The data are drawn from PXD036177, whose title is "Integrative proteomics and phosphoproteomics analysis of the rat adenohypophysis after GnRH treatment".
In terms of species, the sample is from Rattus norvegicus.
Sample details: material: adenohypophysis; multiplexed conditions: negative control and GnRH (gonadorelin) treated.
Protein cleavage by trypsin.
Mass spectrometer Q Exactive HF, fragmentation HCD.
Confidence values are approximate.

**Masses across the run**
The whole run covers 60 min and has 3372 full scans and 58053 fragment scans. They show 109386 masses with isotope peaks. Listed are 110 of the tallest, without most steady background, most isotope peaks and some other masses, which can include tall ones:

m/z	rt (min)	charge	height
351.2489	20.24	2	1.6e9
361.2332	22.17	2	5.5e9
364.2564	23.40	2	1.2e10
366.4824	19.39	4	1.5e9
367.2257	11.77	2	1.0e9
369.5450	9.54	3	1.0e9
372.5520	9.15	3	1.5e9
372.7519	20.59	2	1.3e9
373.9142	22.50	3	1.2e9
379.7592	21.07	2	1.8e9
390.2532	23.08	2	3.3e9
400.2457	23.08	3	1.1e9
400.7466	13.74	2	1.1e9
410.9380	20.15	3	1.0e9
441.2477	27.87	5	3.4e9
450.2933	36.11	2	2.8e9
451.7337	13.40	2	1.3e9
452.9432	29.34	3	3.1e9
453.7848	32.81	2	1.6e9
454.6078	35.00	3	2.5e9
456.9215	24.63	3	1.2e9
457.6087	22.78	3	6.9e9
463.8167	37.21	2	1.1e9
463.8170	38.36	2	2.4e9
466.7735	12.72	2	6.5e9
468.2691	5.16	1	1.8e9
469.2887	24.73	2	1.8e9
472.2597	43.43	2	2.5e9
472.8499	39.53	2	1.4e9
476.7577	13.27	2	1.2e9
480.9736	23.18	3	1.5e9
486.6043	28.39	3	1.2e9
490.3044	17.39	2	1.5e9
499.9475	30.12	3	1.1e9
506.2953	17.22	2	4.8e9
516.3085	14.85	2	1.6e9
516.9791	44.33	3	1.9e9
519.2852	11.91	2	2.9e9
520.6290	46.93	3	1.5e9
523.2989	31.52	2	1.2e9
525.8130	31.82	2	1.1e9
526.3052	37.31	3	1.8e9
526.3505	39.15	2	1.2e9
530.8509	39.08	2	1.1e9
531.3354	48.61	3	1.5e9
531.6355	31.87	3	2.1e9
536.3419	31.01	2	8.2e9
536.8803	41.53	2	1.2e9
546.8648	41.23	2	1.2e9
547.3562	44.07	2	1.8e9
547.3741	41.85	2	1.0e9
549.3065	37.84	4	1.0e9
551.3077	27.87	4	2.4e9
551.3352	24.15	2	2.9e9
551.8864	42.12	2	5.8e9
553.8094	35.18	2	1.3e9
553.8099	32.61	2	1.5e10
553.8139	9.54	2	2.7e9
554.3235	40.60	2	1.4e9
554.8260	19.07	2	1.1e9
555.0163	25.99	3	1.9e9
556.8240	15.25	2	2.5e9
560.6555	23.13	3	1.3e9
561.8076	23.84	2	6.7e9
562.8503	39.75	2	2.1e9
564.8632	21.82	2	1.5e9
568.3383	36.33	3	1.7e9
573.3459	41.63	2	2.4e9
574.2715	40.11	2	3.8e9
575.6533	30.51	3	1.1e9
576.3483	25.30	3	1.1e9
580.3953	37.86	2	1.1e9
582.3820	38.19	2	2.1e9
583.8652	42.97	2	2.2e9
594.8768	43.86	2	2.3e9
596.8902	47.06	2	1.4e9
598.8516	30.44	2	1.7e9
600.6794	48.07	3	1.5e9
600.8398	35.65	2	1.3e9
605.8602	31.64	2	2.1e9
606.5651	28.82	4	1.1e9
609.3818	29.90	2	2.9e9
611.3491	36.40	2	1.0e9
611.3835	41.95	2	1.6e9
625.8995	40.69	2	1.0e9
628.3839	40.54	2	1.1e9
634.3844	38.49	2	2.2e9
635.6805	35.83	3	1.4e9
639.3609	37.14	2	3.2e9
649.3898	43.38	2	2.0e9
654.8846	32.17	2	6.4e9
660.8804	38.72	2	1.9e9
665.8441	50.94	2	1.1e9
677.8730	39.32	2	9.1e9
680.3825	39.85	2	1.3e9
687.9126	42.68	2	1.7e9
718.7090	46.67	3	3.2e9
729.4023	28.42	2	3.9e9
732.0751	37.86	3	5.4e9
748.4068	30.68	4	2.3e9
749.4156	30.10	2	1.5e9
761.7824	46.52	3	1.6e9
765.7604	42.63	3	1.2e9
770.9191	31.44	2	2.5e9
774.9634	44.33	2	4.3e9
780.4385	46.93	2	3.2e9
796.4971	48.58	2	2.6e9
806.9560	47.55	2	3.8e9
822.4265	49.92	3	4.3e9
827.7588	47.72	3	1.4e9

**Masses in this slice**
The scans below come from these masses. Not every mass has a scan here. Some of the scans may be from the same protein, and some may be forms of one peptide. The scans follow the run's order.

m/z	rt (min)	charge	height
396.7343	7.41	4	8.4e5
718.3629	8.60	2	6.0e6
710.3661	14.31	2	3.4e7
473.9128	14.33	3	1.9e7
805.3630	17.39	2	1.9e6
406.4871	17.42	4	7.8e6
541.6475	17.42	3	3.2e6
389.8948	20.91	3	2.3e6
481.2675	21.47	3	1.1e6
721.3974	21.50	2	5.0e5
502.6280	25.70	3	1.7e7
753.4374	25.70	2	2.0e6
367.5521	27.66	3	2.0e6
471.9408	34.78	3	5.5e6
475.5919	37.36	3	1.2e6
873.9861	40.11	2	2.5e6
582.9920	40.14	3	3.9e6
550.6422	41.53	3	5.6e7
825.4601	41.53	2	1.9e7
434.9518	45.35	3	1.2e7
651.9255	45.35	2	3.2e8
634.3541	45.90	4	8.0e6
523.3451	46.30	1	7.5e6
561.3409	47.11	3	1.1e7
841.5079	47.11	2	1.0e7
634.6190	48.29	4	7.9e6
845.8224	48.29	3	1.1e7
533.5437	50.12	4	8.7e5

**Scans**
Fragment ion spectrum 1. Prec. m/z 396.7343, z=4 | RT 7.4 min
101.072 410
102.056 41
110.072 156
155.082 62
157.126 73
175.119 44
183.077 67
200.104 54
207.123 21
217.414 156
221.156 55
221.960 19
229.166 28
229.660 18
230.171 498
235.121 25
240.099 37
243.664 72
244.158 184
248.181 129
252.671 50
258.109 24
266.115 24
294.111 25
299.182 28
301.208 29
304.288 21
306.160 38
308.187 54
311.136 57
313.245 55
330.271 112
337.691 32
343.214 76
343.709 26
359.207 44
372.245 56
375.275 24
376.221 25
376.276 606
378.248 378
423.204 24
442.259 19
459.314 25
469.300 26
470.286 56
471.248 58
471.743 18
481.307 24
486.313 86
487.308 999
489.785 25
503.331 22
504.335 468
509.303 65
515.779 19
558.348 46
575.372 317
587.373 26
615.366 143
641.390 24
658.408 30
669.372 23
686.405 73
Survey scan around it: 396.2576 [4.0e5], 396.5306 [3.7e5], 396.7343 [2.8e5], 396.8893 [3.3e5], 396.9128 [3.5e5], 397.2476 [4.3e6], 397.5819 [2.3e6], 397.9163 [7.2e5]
Ions assigned: y(1) at 376.28, y(2) at 504.34, y(2)^2 at 252.67, y(3) at 641.39, y(6)^2 at 489.79, b(1) at 301.21, b(2) at 372.25, b(3) at 509.30, y(2)-NH3 at 487.31, y(2)-NH3^2 at 244.16, a(3) at 481.31, internal HP-CO at 207.12, internal HP at 235.12, imm(Q) at 101.07, imm(H) at 110.07, tag ion at 230.17
Interpretation: [+229.1629]-AAHPHSLHQK[+229.1629] (confident)
From: Golgi-associated PDZ and coiled-coil motif-containing protein (Gopc, A0A8I5ZTW6)

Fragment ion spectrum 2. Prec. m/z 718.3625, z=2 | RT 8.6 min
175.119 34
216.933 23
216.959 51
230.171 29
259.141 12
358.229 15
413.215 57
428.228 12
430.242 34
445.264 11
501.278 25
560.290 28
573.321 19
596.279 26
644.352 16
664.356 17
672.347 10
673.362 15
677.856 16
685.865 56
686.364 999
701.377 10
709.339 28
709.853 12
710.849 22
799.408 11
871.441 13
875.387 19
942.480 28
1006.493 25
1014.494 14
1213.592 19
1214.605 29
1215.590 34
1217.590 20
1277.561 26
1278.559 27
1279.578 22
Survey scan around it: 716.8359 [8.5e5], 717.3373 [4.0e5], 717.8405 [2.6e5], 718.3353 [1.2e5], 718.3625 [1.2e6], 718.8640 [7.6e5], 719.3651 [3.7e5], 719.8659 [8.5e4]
Ions assigned: y(1) at 175.12, y(4) at 430.24, y(5) at 501.28, b(2) at 358.23, b(3) at 445.26, b(4) at 573.32, b(5) at 644.35, b(6) at 701.38, b(9) at 1006.49, y(2)-NH3 at 259.14, y(4)-NH3 at 413.22, y(9)-CH4SO at 799.41, y(11)-CH4SO at 1014.49, b(8)-CH4SO at 871.44, b(9)-CH4SO at 942.48, p-CH4SO^2 at 686.36, p-NH3^2 at 709.85, tag ion at 230.17
Interpretation: [+229.1629]-GASQAGM[+15.9949]SAPGTR (fairly confident)
From: Calponin-3 (Cnn3, P37397)

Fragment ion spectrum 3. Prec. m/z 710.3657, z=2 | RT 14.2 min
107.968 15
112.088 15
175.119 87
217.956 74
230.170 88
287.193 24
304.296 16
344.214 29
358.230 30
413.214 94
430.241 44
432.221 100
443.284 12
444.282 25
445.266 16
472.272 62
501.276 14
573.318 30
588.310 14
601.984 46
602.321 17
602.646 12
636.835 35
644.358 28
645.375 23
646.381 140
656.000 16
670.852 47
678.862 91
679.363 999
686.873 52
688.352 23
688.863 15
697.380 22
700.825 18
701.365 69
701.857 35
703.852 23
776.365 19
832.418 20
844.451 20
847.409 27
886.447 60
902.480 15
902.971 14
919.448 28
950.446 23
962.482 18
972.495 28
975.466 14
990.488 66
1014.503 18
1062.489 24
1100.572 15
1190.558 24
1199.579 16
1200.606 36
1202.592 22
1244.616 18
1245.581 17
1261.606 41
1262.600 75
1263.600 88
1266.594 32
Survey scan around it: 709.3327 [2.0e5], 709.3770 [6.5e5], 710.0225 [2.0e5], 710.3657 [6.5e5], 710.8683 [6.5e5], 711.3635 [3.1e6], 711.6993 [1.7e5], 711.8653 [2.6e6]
Relative to scan 2, the neutral mass is about 15.99 Da lighter. Recurring here: that scan's b(2), b(3), b(4), b(5), y(1), y(4) and y(5). Moved by the same mass: that scan's b(9) to 990.49.
Ions assigned: y(1) at 175.12, y(4) at 430.24, y(5) at 501.28, y(6) at 588.31, y(8) at 776.37, y(9) at 847.41, y(10) at 975.47, y(11) at 1062.49, b(1) at 287.19, b(2) at 358.23, b(3) at 445.27, b(4) at 573.32, b(5) at 644.36, b(7) at 832.42, b(8) at 919.45, b(9) at 990.49, y(4)-NH3 at 413.21, p-NH3^2 at 701.86, imm(R-NH3) at 112.09, tag ion at 230.17
Interpretation: [+229.1629]-GASQAGMSAPGTR (confident)
From: Calponin-3 (Cnn3, P37397)
Further peaks fit a co-eluting peptide: [+229.1629]-NQPQFQQM[+15.9949]R, 2+, precursor 711.36. Ions: b(2) at 472.27, b(4) at 697.38, b(5) at 844.45, y(7) at 950.45, b(7) at 1100.57

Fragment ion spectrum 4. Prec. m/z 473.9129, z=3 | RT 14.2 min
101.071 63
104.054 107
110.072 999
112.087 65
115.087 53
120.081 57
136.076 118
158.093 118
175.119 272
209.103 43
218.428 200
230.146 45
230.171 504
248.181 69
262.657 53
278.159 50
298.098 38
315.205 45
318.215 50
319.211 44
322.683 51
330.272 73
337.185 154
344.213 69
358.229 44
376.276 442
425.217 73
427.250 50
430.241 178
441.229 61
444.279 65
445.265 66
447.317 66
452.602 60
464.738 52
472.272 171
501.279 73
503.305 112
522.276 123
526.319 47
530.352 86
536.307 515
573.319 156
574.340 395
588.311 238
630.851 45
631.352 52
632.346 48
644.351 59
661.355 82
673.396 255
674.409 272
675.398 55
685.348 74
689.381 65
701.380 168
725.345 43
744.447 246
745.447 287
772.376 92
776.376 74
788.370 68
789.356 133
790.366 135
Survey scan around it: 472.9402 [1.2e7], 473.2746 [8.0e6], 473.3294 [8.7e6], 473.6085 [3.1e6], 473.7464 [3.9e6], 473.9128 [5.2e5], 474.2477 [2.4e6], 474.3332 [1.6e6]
The same neutral mass as scan 3, in a different charge state and at about the same time. Recurring here: scan 3's b(3), b(4), b(5), y(1), y(4), y(5), y(6) and y(8).
Ions assigned: y(1) at 175.12, y(4) at 430.24, y(5) at 501.28, y(6) at 588.31, y(8) at 776.38, b(2) at 358.23, b(3) at 445.27, b(4) at 573.32, b(5) at 644.35, b(6) at 701.38, y(1)-NH3 at 158.09, b(3)-H2O at 427.25, imm(Q) at 101.07, imm(M) at 104.05, imm(R-NH3) at 112.09, tag ion at 230.17
Interpretation: [+229.1629]-GASQAGMSAPGTR (confident)
From: Calponin-3 (Cnn3, P37397)

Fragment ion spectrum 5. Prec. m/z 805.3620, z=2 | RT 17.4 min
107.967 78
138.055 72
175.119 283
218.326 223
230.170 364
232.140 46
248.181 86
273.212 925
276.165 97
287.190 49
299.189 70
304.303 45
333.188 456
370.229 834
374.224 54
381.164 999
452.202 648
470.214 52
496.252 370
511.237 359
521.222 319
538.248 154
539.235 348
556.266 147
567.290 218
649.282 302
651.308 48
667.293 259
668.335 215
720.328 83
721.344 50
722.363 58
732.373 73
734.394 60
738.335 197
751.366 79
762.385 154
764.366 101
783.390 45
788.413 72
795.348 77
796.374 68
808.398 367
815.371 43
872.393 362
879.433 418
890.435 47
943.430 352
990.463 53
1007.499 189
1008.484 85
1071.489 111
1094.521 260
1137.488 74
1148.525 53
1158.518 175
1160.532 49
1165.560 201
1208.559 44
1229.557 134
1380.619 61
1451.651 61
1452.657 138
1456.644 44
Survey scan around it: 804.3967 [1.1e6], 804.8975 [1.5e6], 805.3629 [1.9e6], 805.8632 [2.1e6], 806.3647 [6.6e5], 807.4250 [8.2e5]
Ions assigned: y(1) at 175.12, y(2) at 276.17, y(3) at 333.19, y(4) at 496.25, y(5) at 567.29, y(6) at 668.34, y(7) at 815.37, y(8) at 872.39, y(9) at 943.43, y(10) at 1071.49, y(11) at 1158.52, y(12) at 1229.56, b(1) at 381.16, b(2) at 452.20, b(3) at 539.24, b(4) at 667.29, b(5) at 738.34, b(6) at 795.35, y(6)-NH3 at 651.31, y(8)-CH4SO at 808.40, y(9)-CH4SO at 879.43, y(11)-CH4SO at 1094.52, y(12)-CH4SO at 1165.56, b(3)-H2O at 521.22, b(4)-H2O at 649.28, a(3) at 511.24, tag ion at 230.17
Interpretation: [+229.1629]-C[+47.9847]ASQAGM[+15.9949]TAYGTR (fairly confident)
From: Calponin-3 (Cnn3, P37397)

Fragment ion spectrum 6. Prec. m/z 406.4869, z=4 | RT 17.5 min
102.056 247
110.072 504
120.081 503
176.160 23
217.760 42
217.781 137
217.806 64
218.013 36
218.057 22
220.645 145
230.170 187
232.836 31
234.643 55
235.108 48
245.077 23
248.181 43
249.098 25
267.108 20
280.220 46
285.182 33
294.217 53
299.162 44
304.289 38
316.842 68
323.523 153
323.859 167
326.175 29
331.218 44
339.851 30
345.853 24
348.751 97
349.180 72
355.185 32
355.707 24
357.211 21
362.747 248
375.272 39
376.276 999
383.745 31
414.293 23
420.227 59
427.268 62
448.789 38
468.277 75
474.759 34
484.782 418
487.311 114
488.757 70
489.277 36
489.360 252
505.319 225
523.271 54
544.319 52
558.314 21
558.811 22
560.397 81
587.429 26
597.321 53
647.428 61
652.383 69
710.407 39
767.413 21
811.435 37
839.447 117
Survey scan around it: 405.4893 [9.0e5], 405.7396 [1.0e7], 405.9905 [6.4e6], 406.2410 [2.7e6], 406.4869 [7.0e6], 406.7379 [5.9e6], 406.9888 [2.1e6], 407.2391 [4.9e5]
Ions assigned: y(1) at 376.28, y(2) at 489.36, y(3) at 560.40, y(4) at 647.43, b(1) at 331.22, b(2) at 468.28, b(2)^2 at 234.64, b(3) at 597.32, b(3)^2 at 299.16, b(4) at 710.41, b(4)^2 at 355.71, b(5) at 839.45, b(5)^2 at 420.23, b(6)^2 at 488.76, b(6)^3 at 326.18, b(7)^3 at 355.19, y(5)-H2O^2 at 383.75, b(7)-H2O^2 at 523.27, internal HE-H2O at 249.10, internal HE at 267.11, imm(E) at 102.06, imm(H) at 110.07, tag ion at 230.17
Interpretation: [+229.1629]-THELEHSAIK[+229.1629] (confident)
From: Phosphorylase b kinase regulatory subunit (Phkb, Q5RKH5)

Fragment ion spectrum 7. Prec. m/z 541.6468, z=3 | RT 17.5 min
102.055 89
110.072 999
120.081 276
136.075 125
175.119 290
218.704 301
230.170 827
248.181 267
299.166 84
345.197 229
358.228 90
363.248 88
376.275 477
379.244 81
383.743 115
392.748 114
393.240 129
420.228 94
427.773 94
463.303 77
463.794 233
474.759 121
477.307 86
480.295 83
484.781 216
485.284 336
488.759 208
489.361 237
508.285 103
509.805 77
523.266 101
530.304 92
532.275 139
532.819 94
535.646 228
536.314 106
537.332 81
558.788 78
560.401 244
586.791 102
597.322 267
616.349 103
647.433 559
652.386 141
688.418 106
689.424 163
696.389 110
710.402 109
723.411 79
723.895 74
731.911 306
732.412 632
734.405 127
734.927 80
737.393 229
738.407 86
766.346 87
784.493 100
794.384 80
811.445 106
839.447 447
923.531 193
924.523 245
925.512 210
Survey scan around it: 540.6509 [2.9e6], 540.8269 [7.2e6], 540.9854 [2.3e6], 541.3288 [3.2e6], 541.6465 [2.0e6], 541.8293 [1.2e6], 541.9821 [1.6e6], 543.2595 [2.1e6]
The same neutral mass as scan 6, at another charge and at about the same time. Shared peaks include scan 6's b(4), b(5), b(5)^2, b(6)^2, y(1), y(2), y(3) and y(4).
Ions assigned: y(1) at 376.28, y(2) at 489.36, y(3) at 560.40, y(4) at 647.43, y(5) at 784.49, y(5)^2 at 392.75, b(3) at 597.32, b(3)^2 at 299.17, b(4) at 710.40, b(5) at 839.45, b(5)^2 at 420.23, b(6)^2 at 488.76, b(7)^2 at 532.28, y(5)-H2O^2 at 383.74, b(7)-H2O^2 at 523.27, b(8)-H2O^2 at 558.79, p-H2O^3 at 535.65, imm(E) at 102.06, imm(H) at 110.07, tag ion at 230.17
Interpretation: [+229.1629]-THELEHSAIK[+229.1629] (confident)
From: Phosphorylase b kinase regulatory subunit (Phkb, Q5RKH5)

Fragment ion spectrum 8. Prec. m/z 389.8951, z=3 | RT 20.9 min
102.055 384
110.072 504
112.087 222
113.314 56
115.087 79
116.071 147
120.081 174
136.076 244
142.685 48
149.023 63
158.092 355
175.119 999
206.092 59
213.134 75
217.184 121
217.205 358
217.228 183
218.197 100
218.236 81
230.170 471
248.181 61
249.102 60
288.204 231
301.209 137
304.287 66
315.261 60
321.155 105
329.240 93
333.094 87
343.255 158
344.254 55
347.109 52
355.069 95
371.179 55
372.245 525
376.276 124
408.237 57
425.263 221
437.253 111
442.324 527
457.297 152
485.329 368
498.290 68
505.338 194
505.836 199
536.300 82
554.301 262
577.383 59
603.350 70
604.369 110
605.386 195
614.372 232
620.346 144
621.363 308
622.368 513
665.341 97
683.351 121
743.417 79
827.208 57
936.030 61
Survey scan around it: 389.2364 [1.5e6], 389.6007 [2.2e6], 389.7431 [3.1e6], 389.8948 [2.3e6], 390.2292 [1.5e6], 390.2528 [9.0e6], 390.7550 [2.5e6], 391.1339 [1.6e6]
Ions assigned: y(1) at 175.12, y(2) at 288.20, y(3) at 425.26, y(3)^2 at 213.13, y(4) at 554.30, y(5) at 683.35, b(1) at 301.21, b(2) at 372.25, b(3) at 485.33, b(4) at 614.37, b(5) at 743.42, y(1)-NH3 at 158.09, y(3)-NH3 at 408.24, y(4)-H2O at 536.30, y(5)-H2O at 665.34, a(2) at 344.25, imm(E) at 102.06, imm(H) at 110.07, imm(R-NH3) at 112.09, tag ion at 230.17
Interpretation: [+229.1629]-AALEEHLR (confident)
From: Centrosomal protein 170 (Cep170, A0A0G2K315)

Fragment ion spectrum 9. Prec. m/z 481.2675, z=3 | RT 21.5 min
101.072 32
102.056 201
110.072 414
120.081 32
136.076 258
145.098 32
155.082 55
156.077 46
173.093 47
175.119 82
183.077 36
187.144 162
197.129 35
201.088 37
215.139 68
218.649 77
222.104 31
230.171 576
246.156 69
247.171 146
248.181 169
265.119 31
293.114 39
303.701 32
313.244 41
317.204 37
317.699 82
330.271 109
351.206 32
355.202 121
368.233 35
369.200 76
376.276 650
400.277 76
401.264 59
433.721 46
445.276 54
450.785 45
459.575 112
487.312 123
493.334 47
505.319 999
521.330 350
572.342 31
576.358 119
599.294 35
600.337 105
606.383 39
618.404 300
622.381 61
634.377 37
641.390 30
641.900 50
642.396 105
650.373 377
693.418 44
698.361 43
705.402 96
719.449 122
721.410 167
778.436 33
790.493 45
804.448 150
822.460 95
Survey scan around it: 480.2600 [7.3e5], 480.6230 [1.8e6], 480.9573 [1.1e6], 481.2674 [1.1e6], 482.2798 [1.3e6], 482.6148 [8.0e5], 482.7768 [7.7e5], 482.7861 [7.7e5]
Ions assigned: y(1) at 376.28, y(2) at 505.32, y(3) at 576.36, y(4) at 705.40, b(1) at 317.20, b(3) at 600.34, b(4)^2 at 369.20, b(5)^2 at 433.72, y(2)-H2O at 487.31, a(3) at 572.34, imm(E) at 102.06, imm(H) at 110.07, tag ion at 230.17
Interpretation: [+229.1629]-SPWHEAEK[+229.1629] (confident)
From: Macrophage mannose receptor 1 (Mrc1, D3ZD31)

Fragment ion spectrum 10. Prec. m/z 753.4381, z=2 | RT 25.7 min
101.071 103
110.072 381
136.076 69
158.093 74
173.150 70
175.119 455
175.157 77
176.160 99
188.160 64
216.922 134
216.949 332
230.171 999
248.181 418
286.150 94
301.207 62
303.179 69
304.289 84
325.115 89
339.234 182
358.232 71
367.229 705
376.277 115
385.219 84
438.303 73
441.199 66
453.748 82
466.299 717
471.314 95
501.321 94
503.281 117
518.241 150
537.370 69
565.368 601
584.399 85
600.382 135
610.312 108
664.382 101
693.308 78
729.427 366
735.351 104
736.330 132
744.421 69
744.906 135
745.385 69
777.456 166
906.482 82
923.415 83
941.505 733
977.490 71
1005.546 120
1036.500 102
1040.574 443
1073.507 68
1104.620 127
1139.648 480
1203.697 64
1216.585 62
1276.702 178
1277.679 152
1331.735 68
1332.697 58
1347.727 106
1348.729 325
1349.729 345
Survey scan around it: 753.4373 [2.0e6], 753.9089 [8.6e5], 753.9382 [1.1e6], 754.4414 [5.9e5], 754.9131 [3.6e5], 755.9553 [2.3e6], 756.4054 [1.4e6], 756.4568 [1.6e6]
Ions assigned: y(1) at 175.12, y(2) at 303.18, y(4) at 501.32, y(5) at 600.38, y(6) at 729.43, y(8) at 941.51, y(9) at 1040.57, y(10) at 1139.65, b(1) at 367.23, b(2) at 466.30, b(3) at 565.37, b(5) at 777.46, b(6) at 906.48, b(6)^2 at 453.75, b(7) at 1005.55, b(7)^2 at 503.28, b(8) at 1104.62, b(9) at 1203.70, b(10) at 1331.74, y(1)-NH3 at 158.09, y(2)-NH3 at 286.15, y(3)-NH3 at 385.22, a(1) at 339.23, a(2) at 438.30, a(3) at 537.37, p-H2O^2 at 744.42, internal VPN[+0.9840]E at 441.20, imm(Q) at 101.07, imm(H) at 110.07, tag ion at 230.17
Interpretation: [+229.1629]-HVVPN[+0.9840]EVVVQR (confident)
From: Gelsolin (Gsn, Q68FP1)

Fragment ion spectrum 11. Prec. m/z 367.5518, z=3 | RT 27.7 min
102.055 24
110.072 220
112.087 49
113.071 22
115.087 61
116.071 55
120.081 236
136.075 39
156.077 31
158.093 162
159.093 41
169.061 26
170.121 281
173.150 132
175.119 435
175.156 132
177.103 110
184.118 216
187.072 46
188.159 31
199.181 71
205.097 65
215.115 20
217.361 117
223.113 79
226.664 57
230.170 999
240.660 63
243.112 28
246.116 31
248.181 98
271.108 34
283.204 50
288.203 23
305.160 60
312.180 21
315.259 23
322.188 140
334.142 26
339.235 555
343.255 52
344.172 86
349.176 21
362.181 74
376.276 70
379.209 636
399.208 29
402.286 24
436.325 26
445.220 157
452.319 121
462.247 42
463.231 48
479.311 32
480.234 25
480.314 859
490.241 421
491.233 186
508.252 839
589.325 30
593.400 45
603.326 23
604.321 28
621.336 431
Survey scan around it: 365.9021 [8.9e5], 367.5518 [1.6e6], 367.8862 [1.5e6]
Ions assigned: y(1) at 175.12, y(2) at 322.19, y(3) at 379.21, y(4) at 508.25, y(5) at 621.34, b(1)^2 at 184.12, b(2) at 480.31, b(2)^2 at 240.66, b(3) at 593.40, y(1)-NH3 at 158.09, y(2)-NH3 at 305.16, y(3)-NH3 at 362.18, y(4)-H2O at 490.24, y(4)-NH3^2 at 246.12, a(1) at 339.24, a(2) at 452.32, internal GF-CO at 177.10, internal Q[+0.9840]G at 187.07, internal GF at 205.10, internal Q[+0.9840]GF at 334.14, imm(H) at 110.07, imm(R-NH3) at 112.09, imm(F) at 120.08, tag ion at 230.17
Interpretation: [+229.1629]-HLLQ[+0.9840]GFR (confident)
From: Alpha-2-HS-glycoprotein (Ahsg, P24090)

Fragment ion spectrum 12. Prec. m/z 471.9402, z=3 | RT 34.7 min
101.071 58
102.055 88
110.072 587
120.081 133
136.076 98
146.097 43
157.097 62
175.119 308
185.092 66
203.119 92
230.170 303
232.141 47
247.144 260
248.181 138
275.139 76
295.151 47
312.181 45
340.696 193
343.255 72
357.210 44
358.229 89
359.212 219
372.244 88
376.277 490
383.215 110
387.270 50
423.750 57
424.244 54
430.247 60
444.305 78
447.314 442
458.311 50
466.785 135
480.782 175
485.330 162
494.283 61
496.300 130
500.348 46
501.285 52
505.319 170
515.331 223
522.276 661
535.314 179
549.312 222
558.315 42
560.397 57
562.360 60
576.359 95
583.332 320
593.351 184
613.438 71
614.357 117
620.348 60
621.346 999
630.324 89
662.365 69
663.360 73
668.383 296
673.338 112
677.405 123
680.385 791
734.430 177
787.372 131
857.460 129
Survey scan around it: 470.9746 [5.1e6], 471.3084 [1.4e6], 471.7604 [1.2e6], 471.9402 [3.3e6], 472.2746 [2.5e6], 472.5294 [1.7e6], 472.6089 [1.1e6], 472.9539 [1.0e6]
Ions assigned: y(1) at 175.12, y(2) at 312.18, y(3) at 383.22, y(4) at 496.30, y(5) at 583.33, y(6) at 680.39, y(6)^2 at 340.70, b(1) at 359.21, b(2) at 522.28, b(3) at 621.35, b(4) at 734.43, b(9)^2 at 620.35, y(2)-NH3 at 295.15, y(6)-NH3 at 663.36, a(2) at 494.28, a(3) at 593.35, internal PS-CO at 157.10, internal PS at 185.09, imm(E) at 102.06, imm(H) at 110.07, imm(Y) at 136.08, tag ion at 230.17
Interpretation: [+229.1629]-EYVIPSLAHR (confident)
From: RCG44159 (Fam8a1, A6J712)

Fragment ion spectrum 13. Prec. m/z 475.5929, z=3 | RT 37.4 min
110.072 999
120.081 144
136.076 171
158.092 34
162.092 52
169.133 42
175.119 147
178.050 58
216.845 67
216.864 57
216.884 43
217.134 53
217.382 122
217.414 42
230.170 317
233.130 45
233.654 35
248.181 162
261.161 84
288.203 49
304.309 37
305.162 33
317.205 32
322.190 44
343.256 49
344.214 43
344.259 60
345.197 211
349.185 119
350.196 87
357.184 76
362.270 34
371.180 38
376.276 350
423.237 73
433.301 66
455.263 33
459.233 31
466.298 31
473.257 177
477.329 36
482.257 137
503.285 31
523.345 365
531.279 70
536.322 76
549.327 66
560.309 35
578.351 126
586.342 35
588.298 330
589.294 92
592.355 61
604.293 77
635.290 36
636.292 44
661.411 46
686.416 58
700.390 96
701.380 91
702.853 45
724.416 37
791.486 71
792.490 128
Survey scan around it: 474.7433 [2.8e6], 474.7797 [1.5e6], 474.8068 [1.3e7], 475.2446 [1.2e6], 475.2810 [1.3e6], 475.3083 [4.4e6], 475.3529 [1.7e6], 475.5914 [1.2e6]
Ions assigned: y(1) at 175.12, y(2) at 322.19, y(3) at 423.24, y(4) at 536.32, b(1) at 344.21, b(2) at 473.26, b(3) at 586.34, b(4) at 701.38, y(1)-NH3 at 158.09, y(2)-NH3 at 305.16, imm(F) at 120.08, tag ion at 230.17
Interpretation: [+229.1629]-NEIDSTLTFR (fairly confident)
From: Succinate dehydrogenase [ubiquinone] iron-sulfur subunit, mitochondrial (Sdhb, P21913)

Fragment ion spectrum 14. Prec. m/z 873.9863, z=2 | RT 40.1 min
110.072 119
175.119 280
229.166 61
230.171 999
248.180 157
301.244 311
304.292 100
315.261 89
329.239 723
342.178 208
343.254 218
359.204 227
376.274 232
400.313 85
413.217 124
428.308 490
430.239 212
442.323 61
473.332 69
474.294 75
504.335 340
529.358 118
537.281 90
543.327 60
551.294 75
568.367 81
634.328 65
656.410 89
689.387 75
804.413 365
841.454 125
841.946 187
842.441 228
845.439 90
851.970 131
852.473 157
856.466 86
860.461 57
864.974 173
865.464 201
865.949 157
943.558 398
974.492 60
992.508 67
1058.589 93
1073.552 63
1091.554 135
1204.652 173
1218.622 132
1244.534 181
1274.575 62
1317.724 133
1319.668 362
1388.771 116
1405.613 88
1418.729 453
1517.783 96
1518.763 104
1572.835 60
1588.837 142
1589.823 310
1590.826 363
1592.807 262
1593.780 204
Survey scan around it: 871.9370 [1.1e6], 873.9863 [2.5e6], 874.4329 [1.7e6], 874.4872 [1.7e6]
Ions assigned: y(1) at 175.12, y(3) at 359.20, y(4) at 430.24, y(5) at 543.33, y(6) at 656.41, y(9) at 943.56, y(10) at 1058.59, y(11) at 1218.62, y(12) at 1319.67, y(13) at 1418.73, b(1) at 329.24, b(2) at 428.31, b(3) at 529.36, b(4) at 689.39, b(5) at 804.41, b(7) at 992.51, b(8) at 1091.55, b(9) at 1204.65, b(10) at 1317.72, b(11) at 1388.77, b(13) at 1572.84, y(3)-NH3 at 342.18, y(4)-NH3 at 413.22, b(7)-H2O at 974.49, b(8)-H2O at 1073.55, a(1) at 301.24, a(2) at 400.31, p-H2O^2 at 864.97, p-NH3^2 at 865.46, tag ion at 230.17
Interpretation: [+229.1629]-VVTC[+57.0215]DTSVLIAPSR (confident)
From: RCG44159 (Fam8a1, A6J712)

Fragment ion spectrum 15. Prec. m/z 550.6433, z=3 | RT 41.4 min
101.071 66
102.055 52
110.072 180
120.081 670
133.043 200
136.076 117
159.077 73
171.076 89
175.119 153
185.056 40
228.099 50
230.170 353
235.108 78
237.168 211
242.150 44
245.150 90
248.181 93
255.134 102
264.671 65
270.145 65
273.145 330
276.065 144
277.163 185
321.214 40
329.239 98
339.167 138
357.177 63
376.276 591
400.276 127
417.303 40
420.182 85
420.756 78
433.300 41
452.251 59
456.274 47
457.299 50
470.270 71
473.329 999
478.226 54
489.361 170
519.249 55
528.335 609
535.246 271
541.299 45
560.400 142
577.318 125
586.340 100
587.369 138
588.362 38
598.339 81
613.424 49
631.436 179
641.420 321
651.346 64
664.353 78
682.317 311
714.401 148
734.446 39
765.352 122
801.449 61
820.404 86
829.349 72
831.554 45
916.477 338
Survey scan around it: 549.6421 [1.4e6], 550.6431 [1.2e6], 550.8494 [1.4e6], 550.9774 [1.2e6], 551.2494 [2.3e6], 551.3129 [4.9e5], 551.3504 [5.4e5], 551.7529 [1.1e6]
Ions assigned: y(1) at 376.28, y(2) at 473.33, y(2)^2 at 237.17, y(3) at 587.37, y(4) at 734.45, b(1) at 329.24, b(2) at 400.28, b(3) at 528.34, b(4) at 641.42, b(5) at 801.45, b(6) at 916.48, a(4) at 613.42, internal QL at 242.15, internal C[+57.0215]D at 276.07, imm(Q) at 101.07, imm(F) at 120.08, imm(C(cam)) at 133.04, tag ion at 230.17
Interpretation: [+229.1629]-VAQLC[+57.0215]DFNPK[+229.1629] (confident)
From: Clathrin light chain B (Cltb, P08082)

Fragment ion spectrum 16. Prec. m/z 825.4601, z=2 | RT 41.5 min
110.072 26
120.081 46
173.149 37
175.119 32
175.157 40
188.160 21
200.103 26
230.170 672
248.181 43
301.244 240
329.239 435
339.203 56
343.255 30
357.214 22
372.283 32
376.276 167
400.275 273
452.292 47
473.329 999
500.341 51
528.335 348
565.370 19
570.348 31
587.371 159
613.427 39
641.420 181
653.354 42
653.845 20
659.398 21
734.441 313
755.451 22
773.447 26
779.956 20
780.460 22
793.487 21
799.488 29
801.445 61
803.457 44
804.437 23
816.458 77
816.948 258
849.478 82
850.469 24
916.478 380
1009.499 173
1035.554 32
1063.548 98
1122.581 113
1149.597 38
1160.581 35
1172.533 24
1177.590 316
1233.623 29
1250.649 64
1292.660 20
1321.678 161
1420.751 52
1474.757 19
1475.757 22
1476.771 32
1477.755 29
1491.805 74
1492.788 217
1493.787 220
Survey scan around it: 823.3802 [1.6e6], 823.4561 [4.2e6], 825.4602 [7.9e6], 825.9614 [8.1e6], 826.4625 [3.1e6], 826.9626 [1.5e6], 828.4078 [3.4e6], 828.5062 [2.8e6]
Same neutral mass as scan 15, in a different charge state and at about the same time. The peaks in common include that scan's b(3), b(4), b(5), b(6), y(1), y(2), y(3) and y(4).
Ions assigned: y(1) at 376.28, y(2) at 473.33, y(3) at 587.37, y(4) at 734.44, y(6) at 1009.50, y(7) at 1122.58, y(8) at 1250.65, y(9) at 1321.68, b(1) at 329.24, b(2) at 400.28, b(3) at 528.34, b(4) at 641.42, b(5) at 801.45, b(6) at 916.48, b(7) at 1063.55, b(8) at 1177.59, y(3)-NH3 at 570.35, y(8)-NH3 at 1233.62, a(1) at 301.24, a(2) at 372.28, a(3) at 500.34, a(4) at 613.43, a(7) at 1035.55, a(8) at 1149.60, p-H2O^2 at 816.46, p-NH3^2 at 816.95, internal AQ at 200.10, imm(F) at 120.08, tag ion at 230.17
Interpretation: [+229.1629]-VAQLC[+57.0215]DFNPK[+229.1629] (confident)
From: Clathrin light chain B (Cltb, P08082)

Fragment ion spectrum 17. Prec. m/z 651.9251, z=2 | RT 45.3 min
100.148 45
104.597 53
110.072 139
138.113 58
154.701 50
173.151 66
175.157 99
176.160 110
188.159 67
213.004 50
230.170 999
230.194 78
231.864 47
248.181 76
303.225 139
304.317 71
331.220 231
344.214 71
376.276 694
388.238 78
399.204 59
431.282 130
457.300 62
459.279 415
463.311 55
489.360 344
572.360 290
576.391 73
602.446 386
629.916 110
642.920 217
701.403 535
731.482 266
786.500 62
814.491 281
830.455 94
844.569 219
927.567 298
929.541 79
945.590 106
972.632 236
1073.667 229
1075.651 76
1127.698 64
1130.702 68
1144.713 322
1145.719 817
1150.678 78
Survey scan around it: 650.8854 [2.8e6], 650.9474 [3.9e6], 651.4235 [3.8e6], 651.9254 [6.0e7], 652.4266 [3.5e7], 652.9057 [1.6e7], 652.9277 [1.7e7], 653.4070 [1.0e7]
Ions assigned: y(1) at 376.28, y(2) at 489.36, y(3) at 602.45, y(4) at 731.48, y(5) at 844.57, y(7) at 972.63, b(1) at 331.22, b(2) at 388.24, b(3) at 459.28, b(4) at 572.36, b(5) at 701.40, b(6) at 814.49, b(7) at 927.57, a(1) at 303.23, a(3) at 431.28, p-H2O^2 at 642.92, tag ion at 230.17
Interpretation: [+229.1629]-TGALELLK[+229.1629] (confident)
From: Gelsolin (Gsn, Q68FP1)

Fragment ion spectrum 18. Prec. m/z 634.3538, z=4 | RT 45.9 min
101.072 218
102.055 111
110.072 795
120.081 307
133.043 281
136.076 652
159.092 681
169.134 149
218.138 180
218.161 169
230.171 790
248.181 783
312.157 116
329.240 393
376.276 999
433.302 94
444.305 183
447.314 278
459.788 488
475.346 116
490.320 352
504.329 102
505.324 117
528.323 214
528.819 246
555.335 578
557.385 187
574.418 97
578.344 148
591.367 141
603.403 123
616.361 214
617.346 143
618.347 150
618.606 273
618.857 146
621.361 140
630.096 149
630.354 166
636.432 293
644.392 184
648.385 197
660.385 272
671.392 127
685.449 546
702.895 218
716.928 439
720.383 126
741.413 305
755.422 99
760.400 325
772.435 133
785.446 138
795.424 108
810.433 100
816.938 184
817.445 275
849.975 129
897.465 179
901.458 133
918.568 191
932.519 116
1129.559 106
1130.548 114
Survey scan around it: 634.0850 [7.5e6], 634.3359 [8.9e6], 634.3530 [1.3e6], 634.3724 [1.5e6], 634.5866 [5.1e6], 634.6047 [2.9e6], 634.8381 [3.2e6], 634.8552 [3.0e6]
Ions assigned: y(1) at 376.28, y(2) at 490.32, y(3) at 591.37, y(4) at 648.39, y(5) at 795.42, b(2) at 444.31, b(3) at 557.39, b(4) at 685.45, p-NH3^4 at 630.10, imm(Q) at 101.07, tag ion at 230.17
Interpretation: [+229.1629]-LTLQPVDNSTISLQM[+15.9949]GTNK[+229.1629] (confident)
From: Calponin-3 (Cnn3, P37397)

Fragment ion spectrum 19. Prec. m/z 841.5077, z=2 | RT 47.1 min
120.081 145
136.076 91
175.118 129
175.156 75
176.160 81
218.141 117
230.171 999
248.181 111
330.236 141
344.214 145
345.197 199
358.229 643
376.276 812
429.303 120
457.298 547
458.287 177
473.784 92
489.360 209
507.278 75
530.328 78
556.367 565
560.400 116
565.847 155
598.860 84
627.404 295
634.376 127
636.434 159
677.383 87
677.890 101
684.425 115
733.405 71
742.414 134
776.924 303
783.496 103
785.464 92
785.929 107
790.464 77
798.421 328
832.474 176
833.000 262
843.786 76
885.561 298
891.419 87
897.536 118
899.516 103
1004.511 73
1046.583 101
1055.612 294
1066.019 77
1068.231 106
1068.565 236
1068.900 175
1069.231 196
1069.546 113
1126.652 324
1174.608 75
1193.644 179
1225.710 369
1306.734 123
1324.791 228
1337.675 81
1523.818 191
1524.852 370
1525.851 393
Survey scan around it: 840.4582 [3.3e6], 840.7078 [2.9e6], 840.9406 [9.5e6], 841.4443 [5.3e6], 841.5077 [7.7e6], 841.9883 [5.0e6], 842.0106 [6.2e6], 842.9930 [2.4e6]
Ions assigned: y(1) at 376.28, y(2) at 489.36, y(3) at 636.43, y(4) at 783.50, y(5) at 897.54, y(7) at 1055.61, y(8) at 1126.65, y(9) at 1225.71, y(10) at 1324.79, b(1) at 358.23, b(2) at 457.30, b(3) at 556.37, b(4) at 627.40, b(5) at 684.43, b(6) at 785.46, b(7) at 899.52, b(8) at 1046.58, b(9) at 1193.64, b(10) at 1306.73, a(1) at 330.24, a(2) at 429.30, p-NH3^2 at 833.00, imm(F) at 120.08, tag ion at 230.17
Interpretation: [+229.1629]-QVVAGTNFFIK[+229.1629] (confident)
From: Cystatin-B (Cstb, P01041)

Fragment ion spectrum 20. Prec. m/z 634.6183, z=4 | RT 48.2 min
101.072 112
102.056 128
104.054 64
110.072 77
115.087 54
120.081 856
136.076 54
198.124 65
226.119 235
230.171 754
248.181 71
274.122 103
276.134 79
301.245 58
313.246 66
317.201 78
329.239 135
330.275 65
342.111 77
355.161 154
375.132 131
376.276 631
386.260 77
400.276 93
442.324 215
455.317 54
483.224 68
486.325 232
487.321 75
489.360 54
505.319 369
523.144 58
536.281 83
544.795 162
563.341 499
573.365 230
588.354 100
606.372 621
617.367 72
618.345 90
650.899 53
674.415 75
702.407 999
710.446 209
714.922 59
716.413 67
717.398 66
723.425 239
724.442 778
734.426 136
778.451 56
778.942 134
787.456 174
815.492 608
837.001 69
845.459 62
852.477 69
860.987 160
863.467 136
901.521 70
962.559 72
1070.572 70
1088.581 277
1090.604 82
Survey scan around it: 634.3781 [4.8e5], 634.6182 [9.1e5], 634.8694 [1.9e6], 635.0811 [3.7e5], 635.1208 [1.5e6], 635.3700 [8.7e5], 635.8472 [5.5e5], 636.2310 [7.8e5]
Ions assigned: y(1) at 376.28, y(2) at 505.32, y(3) at 606.37, y(4) at 734.43, y(5) at 863.47, y(7) at 1088.58, y(7)^2 at 544.80, y(8)^2 at 723.43, y(9)^2 at 787.46, y(10)^2 at 860.99, b(1) at 329.24, b(2) at 442.32, b(3) at 573.37, b(4) at 702.41, b(5) at 815.49, b(6) at 962.56, b(8)^2 at 724.44, b(10)^2 at 837.00, b(11)^2 at 901.52, y(3)-H2O at 588.35, y(4)-H2O at 716.41, y(4)-NH3 at 717.40, y(5)-H2O at 845.46, y(7)-H2O at 1070.57, y(7)-NH3^2 at 536.28, y(9)-H2O^2 at 778.45, y(9)-NH3^2 at 778.94, y(10)-NH3^2 at 852.48, a(1) at 301.25, a(4) at 674.42, internal PQ-CO at 198.12, internal PQ at 226.12, internal FQ at 276.13, internal PQE at 355.16, internal K[+229.1629]P at 455.32, internal PQEQ at 483.22, internal QK[+229.1629] at 486.33, imm(Q) at 101.07, imm(E) at 102.06, imm(M) at 104.05, imm(F) at 120.08, tag ion at 230.17
Interpretation: [+229.1629]-VLMEIFQK[+229.1629]PQEQTEK[+229.1629] (confident)
From: Neuromedin-U (Nmu, P12760)

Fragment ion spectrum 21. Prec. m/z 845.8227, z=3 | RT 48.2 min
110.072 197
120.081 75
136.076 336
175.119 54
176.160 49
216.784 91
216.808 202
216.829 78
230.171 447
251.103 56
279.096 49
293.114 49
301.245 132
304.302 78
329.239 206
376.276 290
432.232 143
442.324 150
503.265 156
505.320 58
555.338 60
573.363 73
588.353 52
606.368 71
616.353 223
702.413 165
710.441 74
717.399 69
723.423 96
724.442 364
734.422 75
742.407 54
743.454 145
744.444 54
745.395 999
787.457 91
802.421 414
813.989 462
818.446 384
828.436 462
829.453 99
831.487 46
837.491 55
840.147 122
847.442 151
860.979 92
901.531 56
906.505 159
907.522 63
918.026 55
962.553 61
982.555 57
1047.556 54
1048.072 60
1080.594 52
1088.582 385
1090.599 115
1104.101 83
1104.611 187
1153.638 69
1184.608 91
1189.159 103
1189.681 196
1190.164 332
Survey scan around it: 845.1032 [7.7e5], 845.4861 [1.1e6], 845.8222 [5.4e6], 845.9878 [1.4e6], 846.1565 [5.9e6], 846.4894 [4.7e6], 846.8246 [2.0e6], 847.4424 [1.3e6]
The same neutral mass as scan 20, in a different charge state and at about the same time. Recurring here: that scan's y(1), y(2), y(3), y(4), y(7), y(8)^2, y(9)^2 and y(10)^2.
Ions assigned: y(1) at 376.28, y(2) at 505.32, y(3) at 606.37, y(4) at 734.42, y(5)^2 at 432.23, y(7) at 1088.58, y(8)^2 at 723.42, y(9)^2 at 787.46, y(10)^2 at 860.98, y(13)^2 at 1047.56, y(14)^2 at 1104.10, b(1) at 329.24, b(2) at 442.32, b(3) at 573.36, b(4) at 702.41, b(6) at 962.55, b(7) at 1090.60, b(8)^2 at 724.44, b(11)^2 at 901.53, b(14)^2 at 1080.59, y(3)-H2O at 588.35, y(4)-NH3 at 717.40, a(1) at 301.25, p-NH3^3 at 840.15, imm(F) at 120.08, tag ion at 230.17, y(14)^2 M+1 at 1104.61
Interpretation: [+229.1629]-VLMEIFQK[+229.1629]PQEQTEK[+229.1629] (confident)
From: Neuromedin-U (Nmu, P12760)

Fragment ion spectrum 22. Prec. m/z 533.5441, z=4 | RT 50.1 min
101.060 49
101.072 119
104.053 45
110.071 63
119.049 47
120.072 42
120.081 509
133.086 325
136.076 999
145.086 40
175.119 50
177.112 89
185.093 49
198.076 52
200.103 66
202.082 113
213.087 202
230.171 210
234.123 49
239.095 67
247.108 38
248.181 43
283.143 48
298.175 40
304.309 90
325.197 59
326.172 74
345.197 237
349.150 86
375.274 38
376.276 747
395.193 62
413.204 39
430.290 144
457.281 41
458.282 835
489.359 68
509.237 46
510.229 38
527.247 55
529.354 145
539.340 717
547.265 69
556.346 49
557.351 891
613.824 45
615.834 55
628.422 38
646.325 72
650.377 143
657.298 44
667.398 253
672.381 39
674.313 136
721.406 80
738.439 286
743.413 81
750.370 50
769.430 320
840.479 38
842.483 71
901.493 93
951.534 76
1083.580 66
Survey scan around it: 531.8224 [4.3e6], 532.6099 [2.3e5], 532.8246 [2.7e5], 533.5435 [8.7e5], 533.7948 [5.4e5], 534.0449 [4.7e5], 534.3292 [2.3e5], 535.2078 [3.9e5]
Ions assigned: y(1) at 376.28, y(2) at 539.34, y(3) at 667.40, y(4) at 738.44, y(5) at 901.49, b(1) at 345.20, b(2) at 458.28, b(3) at 557.35, b(5) at 769.43, b(8) at 1083.58, y(3)-NH3 at 650.38, y(4)-NH3 at 721.41, b(7)-H2O at 951.53, a(2) at 430.29, a(3) at 529.35, internal PD-CO at 185.09, internal AQ at 200.10, internal SN at 202.08, internal PD at 213.09, internal PDL at 326.17, internal SNF at 349.15, internal PDLS at 413.20, internal PDLSN at 527.25, internal PDLSNF at 674.31, imm(Q) at 101.07, imm(F) at 120.08, imm(Y) at 136.08, tag ion at 230.17
Interpretation: [+229.1629]-DLVPDLSNFYAQYK[+229.1629] (confident)
From: Succinate dehydrogenase [ubiquinone] iron-sulfur subunit, mitochondrial (Sdhb, P21913)

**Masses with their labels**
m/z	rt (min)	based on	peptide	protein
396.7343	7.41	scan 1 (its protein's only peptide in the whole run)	[+229.1629]-AAHPHSLHQK[+229.1629]	Gopc (rests on one peptide)
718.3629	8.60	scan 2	[+229.1629]-GASQAGM[+15.9949]SAPGTR	Cnn3
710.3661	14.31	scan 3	[+229.1629]-GASQAGMSAPGTR	Cnn3
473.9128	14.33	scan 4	[+229.1629]-GASQAGMSAPGTR	Cnn3
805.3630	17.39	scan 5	[+229.1629]-C[+47.9847]ASQAGM[+15.9949]TAYGTR	Cnn3
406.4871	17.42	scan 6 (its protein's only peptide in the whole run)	[+229.1629]-THELEHSAIK[+229.1629]	Phkb (rests on one peptide)
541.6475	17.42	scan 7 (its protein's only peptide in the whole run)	[+229.1629]-THELEHSAIK[+229.1629]	Phkb (rests on one peptide)
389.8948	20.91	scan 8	[+229.1629]-AALEEHLR	Cep170
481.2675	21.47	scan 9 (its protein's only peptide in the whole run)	[+229.1629]-SPWHEAEK[+229.1629]	Mrc1 (rests on one peptide)
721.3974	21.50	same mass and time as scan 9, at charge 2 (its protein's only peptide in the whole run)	[+229.1629]-SPWHEAEK[+229.1629]	Mrc1 (rests on one peptide)
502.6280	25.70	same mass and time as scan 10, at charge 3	[+229.1629]-HVVPN[+0.9840]EVVVQR	Gsn
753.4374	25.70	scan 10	[+229.1629]-HVVPN[+0.9840]EVVVQR	Gsn
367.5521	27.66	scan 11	[+229.1629]-HLLQ[+0.9840]GFR	Ahsg
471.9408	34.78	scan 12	[+229.1629]-EYVIPSLAHR	Fam8a1
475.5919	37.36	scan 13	[+229.1629]-NEIDSTLTFR	Sdhb
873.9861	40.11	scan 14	[+229.1629]-VVTC[+57.0215]DTSVLIAPSR	Fam8a1
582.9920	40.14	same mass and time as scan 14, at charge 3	[+229.1629]-VVTC[+57.0215]DTSVLIAPSR	Fam8a1
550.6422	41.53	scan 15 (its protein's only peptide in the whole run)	[+229.1629]-VAQLC[+57.0215]DFNPK[+229.1629]	Cltb (rests on one peptide)
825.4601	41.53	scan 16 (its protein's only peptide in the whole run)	[+229.1629]-VAQLC[+57.0215]DFNPK[+229.1629]	Cltb (rests on one peptide)
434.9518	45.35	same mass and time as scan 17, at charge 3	[+229.1629]-TGALELLK[+229.1629]	Gsn
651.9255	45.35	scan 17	[+229.1629]-TGALELLK[+229.1629]	Gsn
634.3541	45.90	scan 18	[+229.1629]-LTLQPVDNSTISLQM[+15.9949]GTNK[+229.1629]	Cnn3
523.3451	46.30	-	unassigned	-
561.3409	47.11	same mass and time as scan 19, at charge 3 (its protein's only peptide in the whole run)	[+229.1629]-QVVAGTNFFIK[+229.1629]	Cstb (rests on one peptide)
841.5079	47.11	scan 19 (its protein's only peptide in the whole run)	[+229.1629]-QVVAGTNFFIK[+229.1629]	Cstb (rests on one peptide)
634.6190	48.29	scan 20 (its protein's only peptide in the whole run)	[+229.1629]-VLMEIFQK[+229.1629]PQEQTEK[+229.1629]	Nmu (rests on one peptide)
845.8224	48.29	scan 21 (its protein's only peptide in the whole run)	[+229.1629]-VLMEIFQK[+229.1629]PQEQTEK[+229.1629]	Nmu (rests on one peptide)
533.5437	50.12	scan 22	[+229.1629]-DLVPDLSNFYAQYK[+229.1629]	Sdhb

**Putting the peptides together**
- Scans 2, 3, 4, 5 and 18: 3 peptides of Calponin-3 (Cnn3, P37397). These scans cover residues 173-185, 213-225 and 233-251 of its 330 residues.
- Scans 10 and 17: 2 peptides of Gelsolin (Gsn, Q68FP1). These scans cover residues 176-186 and 614-621 of its 780 residues.
- Scans 12 and 14: 2 peptides of RCG44159 (Fam8a1, A6J712). These scans cover residues 211-220 and 311-324 of its 384 residues.
- Scans 13 and 22: 2 peptides of Succinate dehydrogenase [ubiquinone] iron-sulfur subunit, mitochondrial (Sdhb, P21913). These scans cover residues 83-92 and 140-153 of its 282 residues.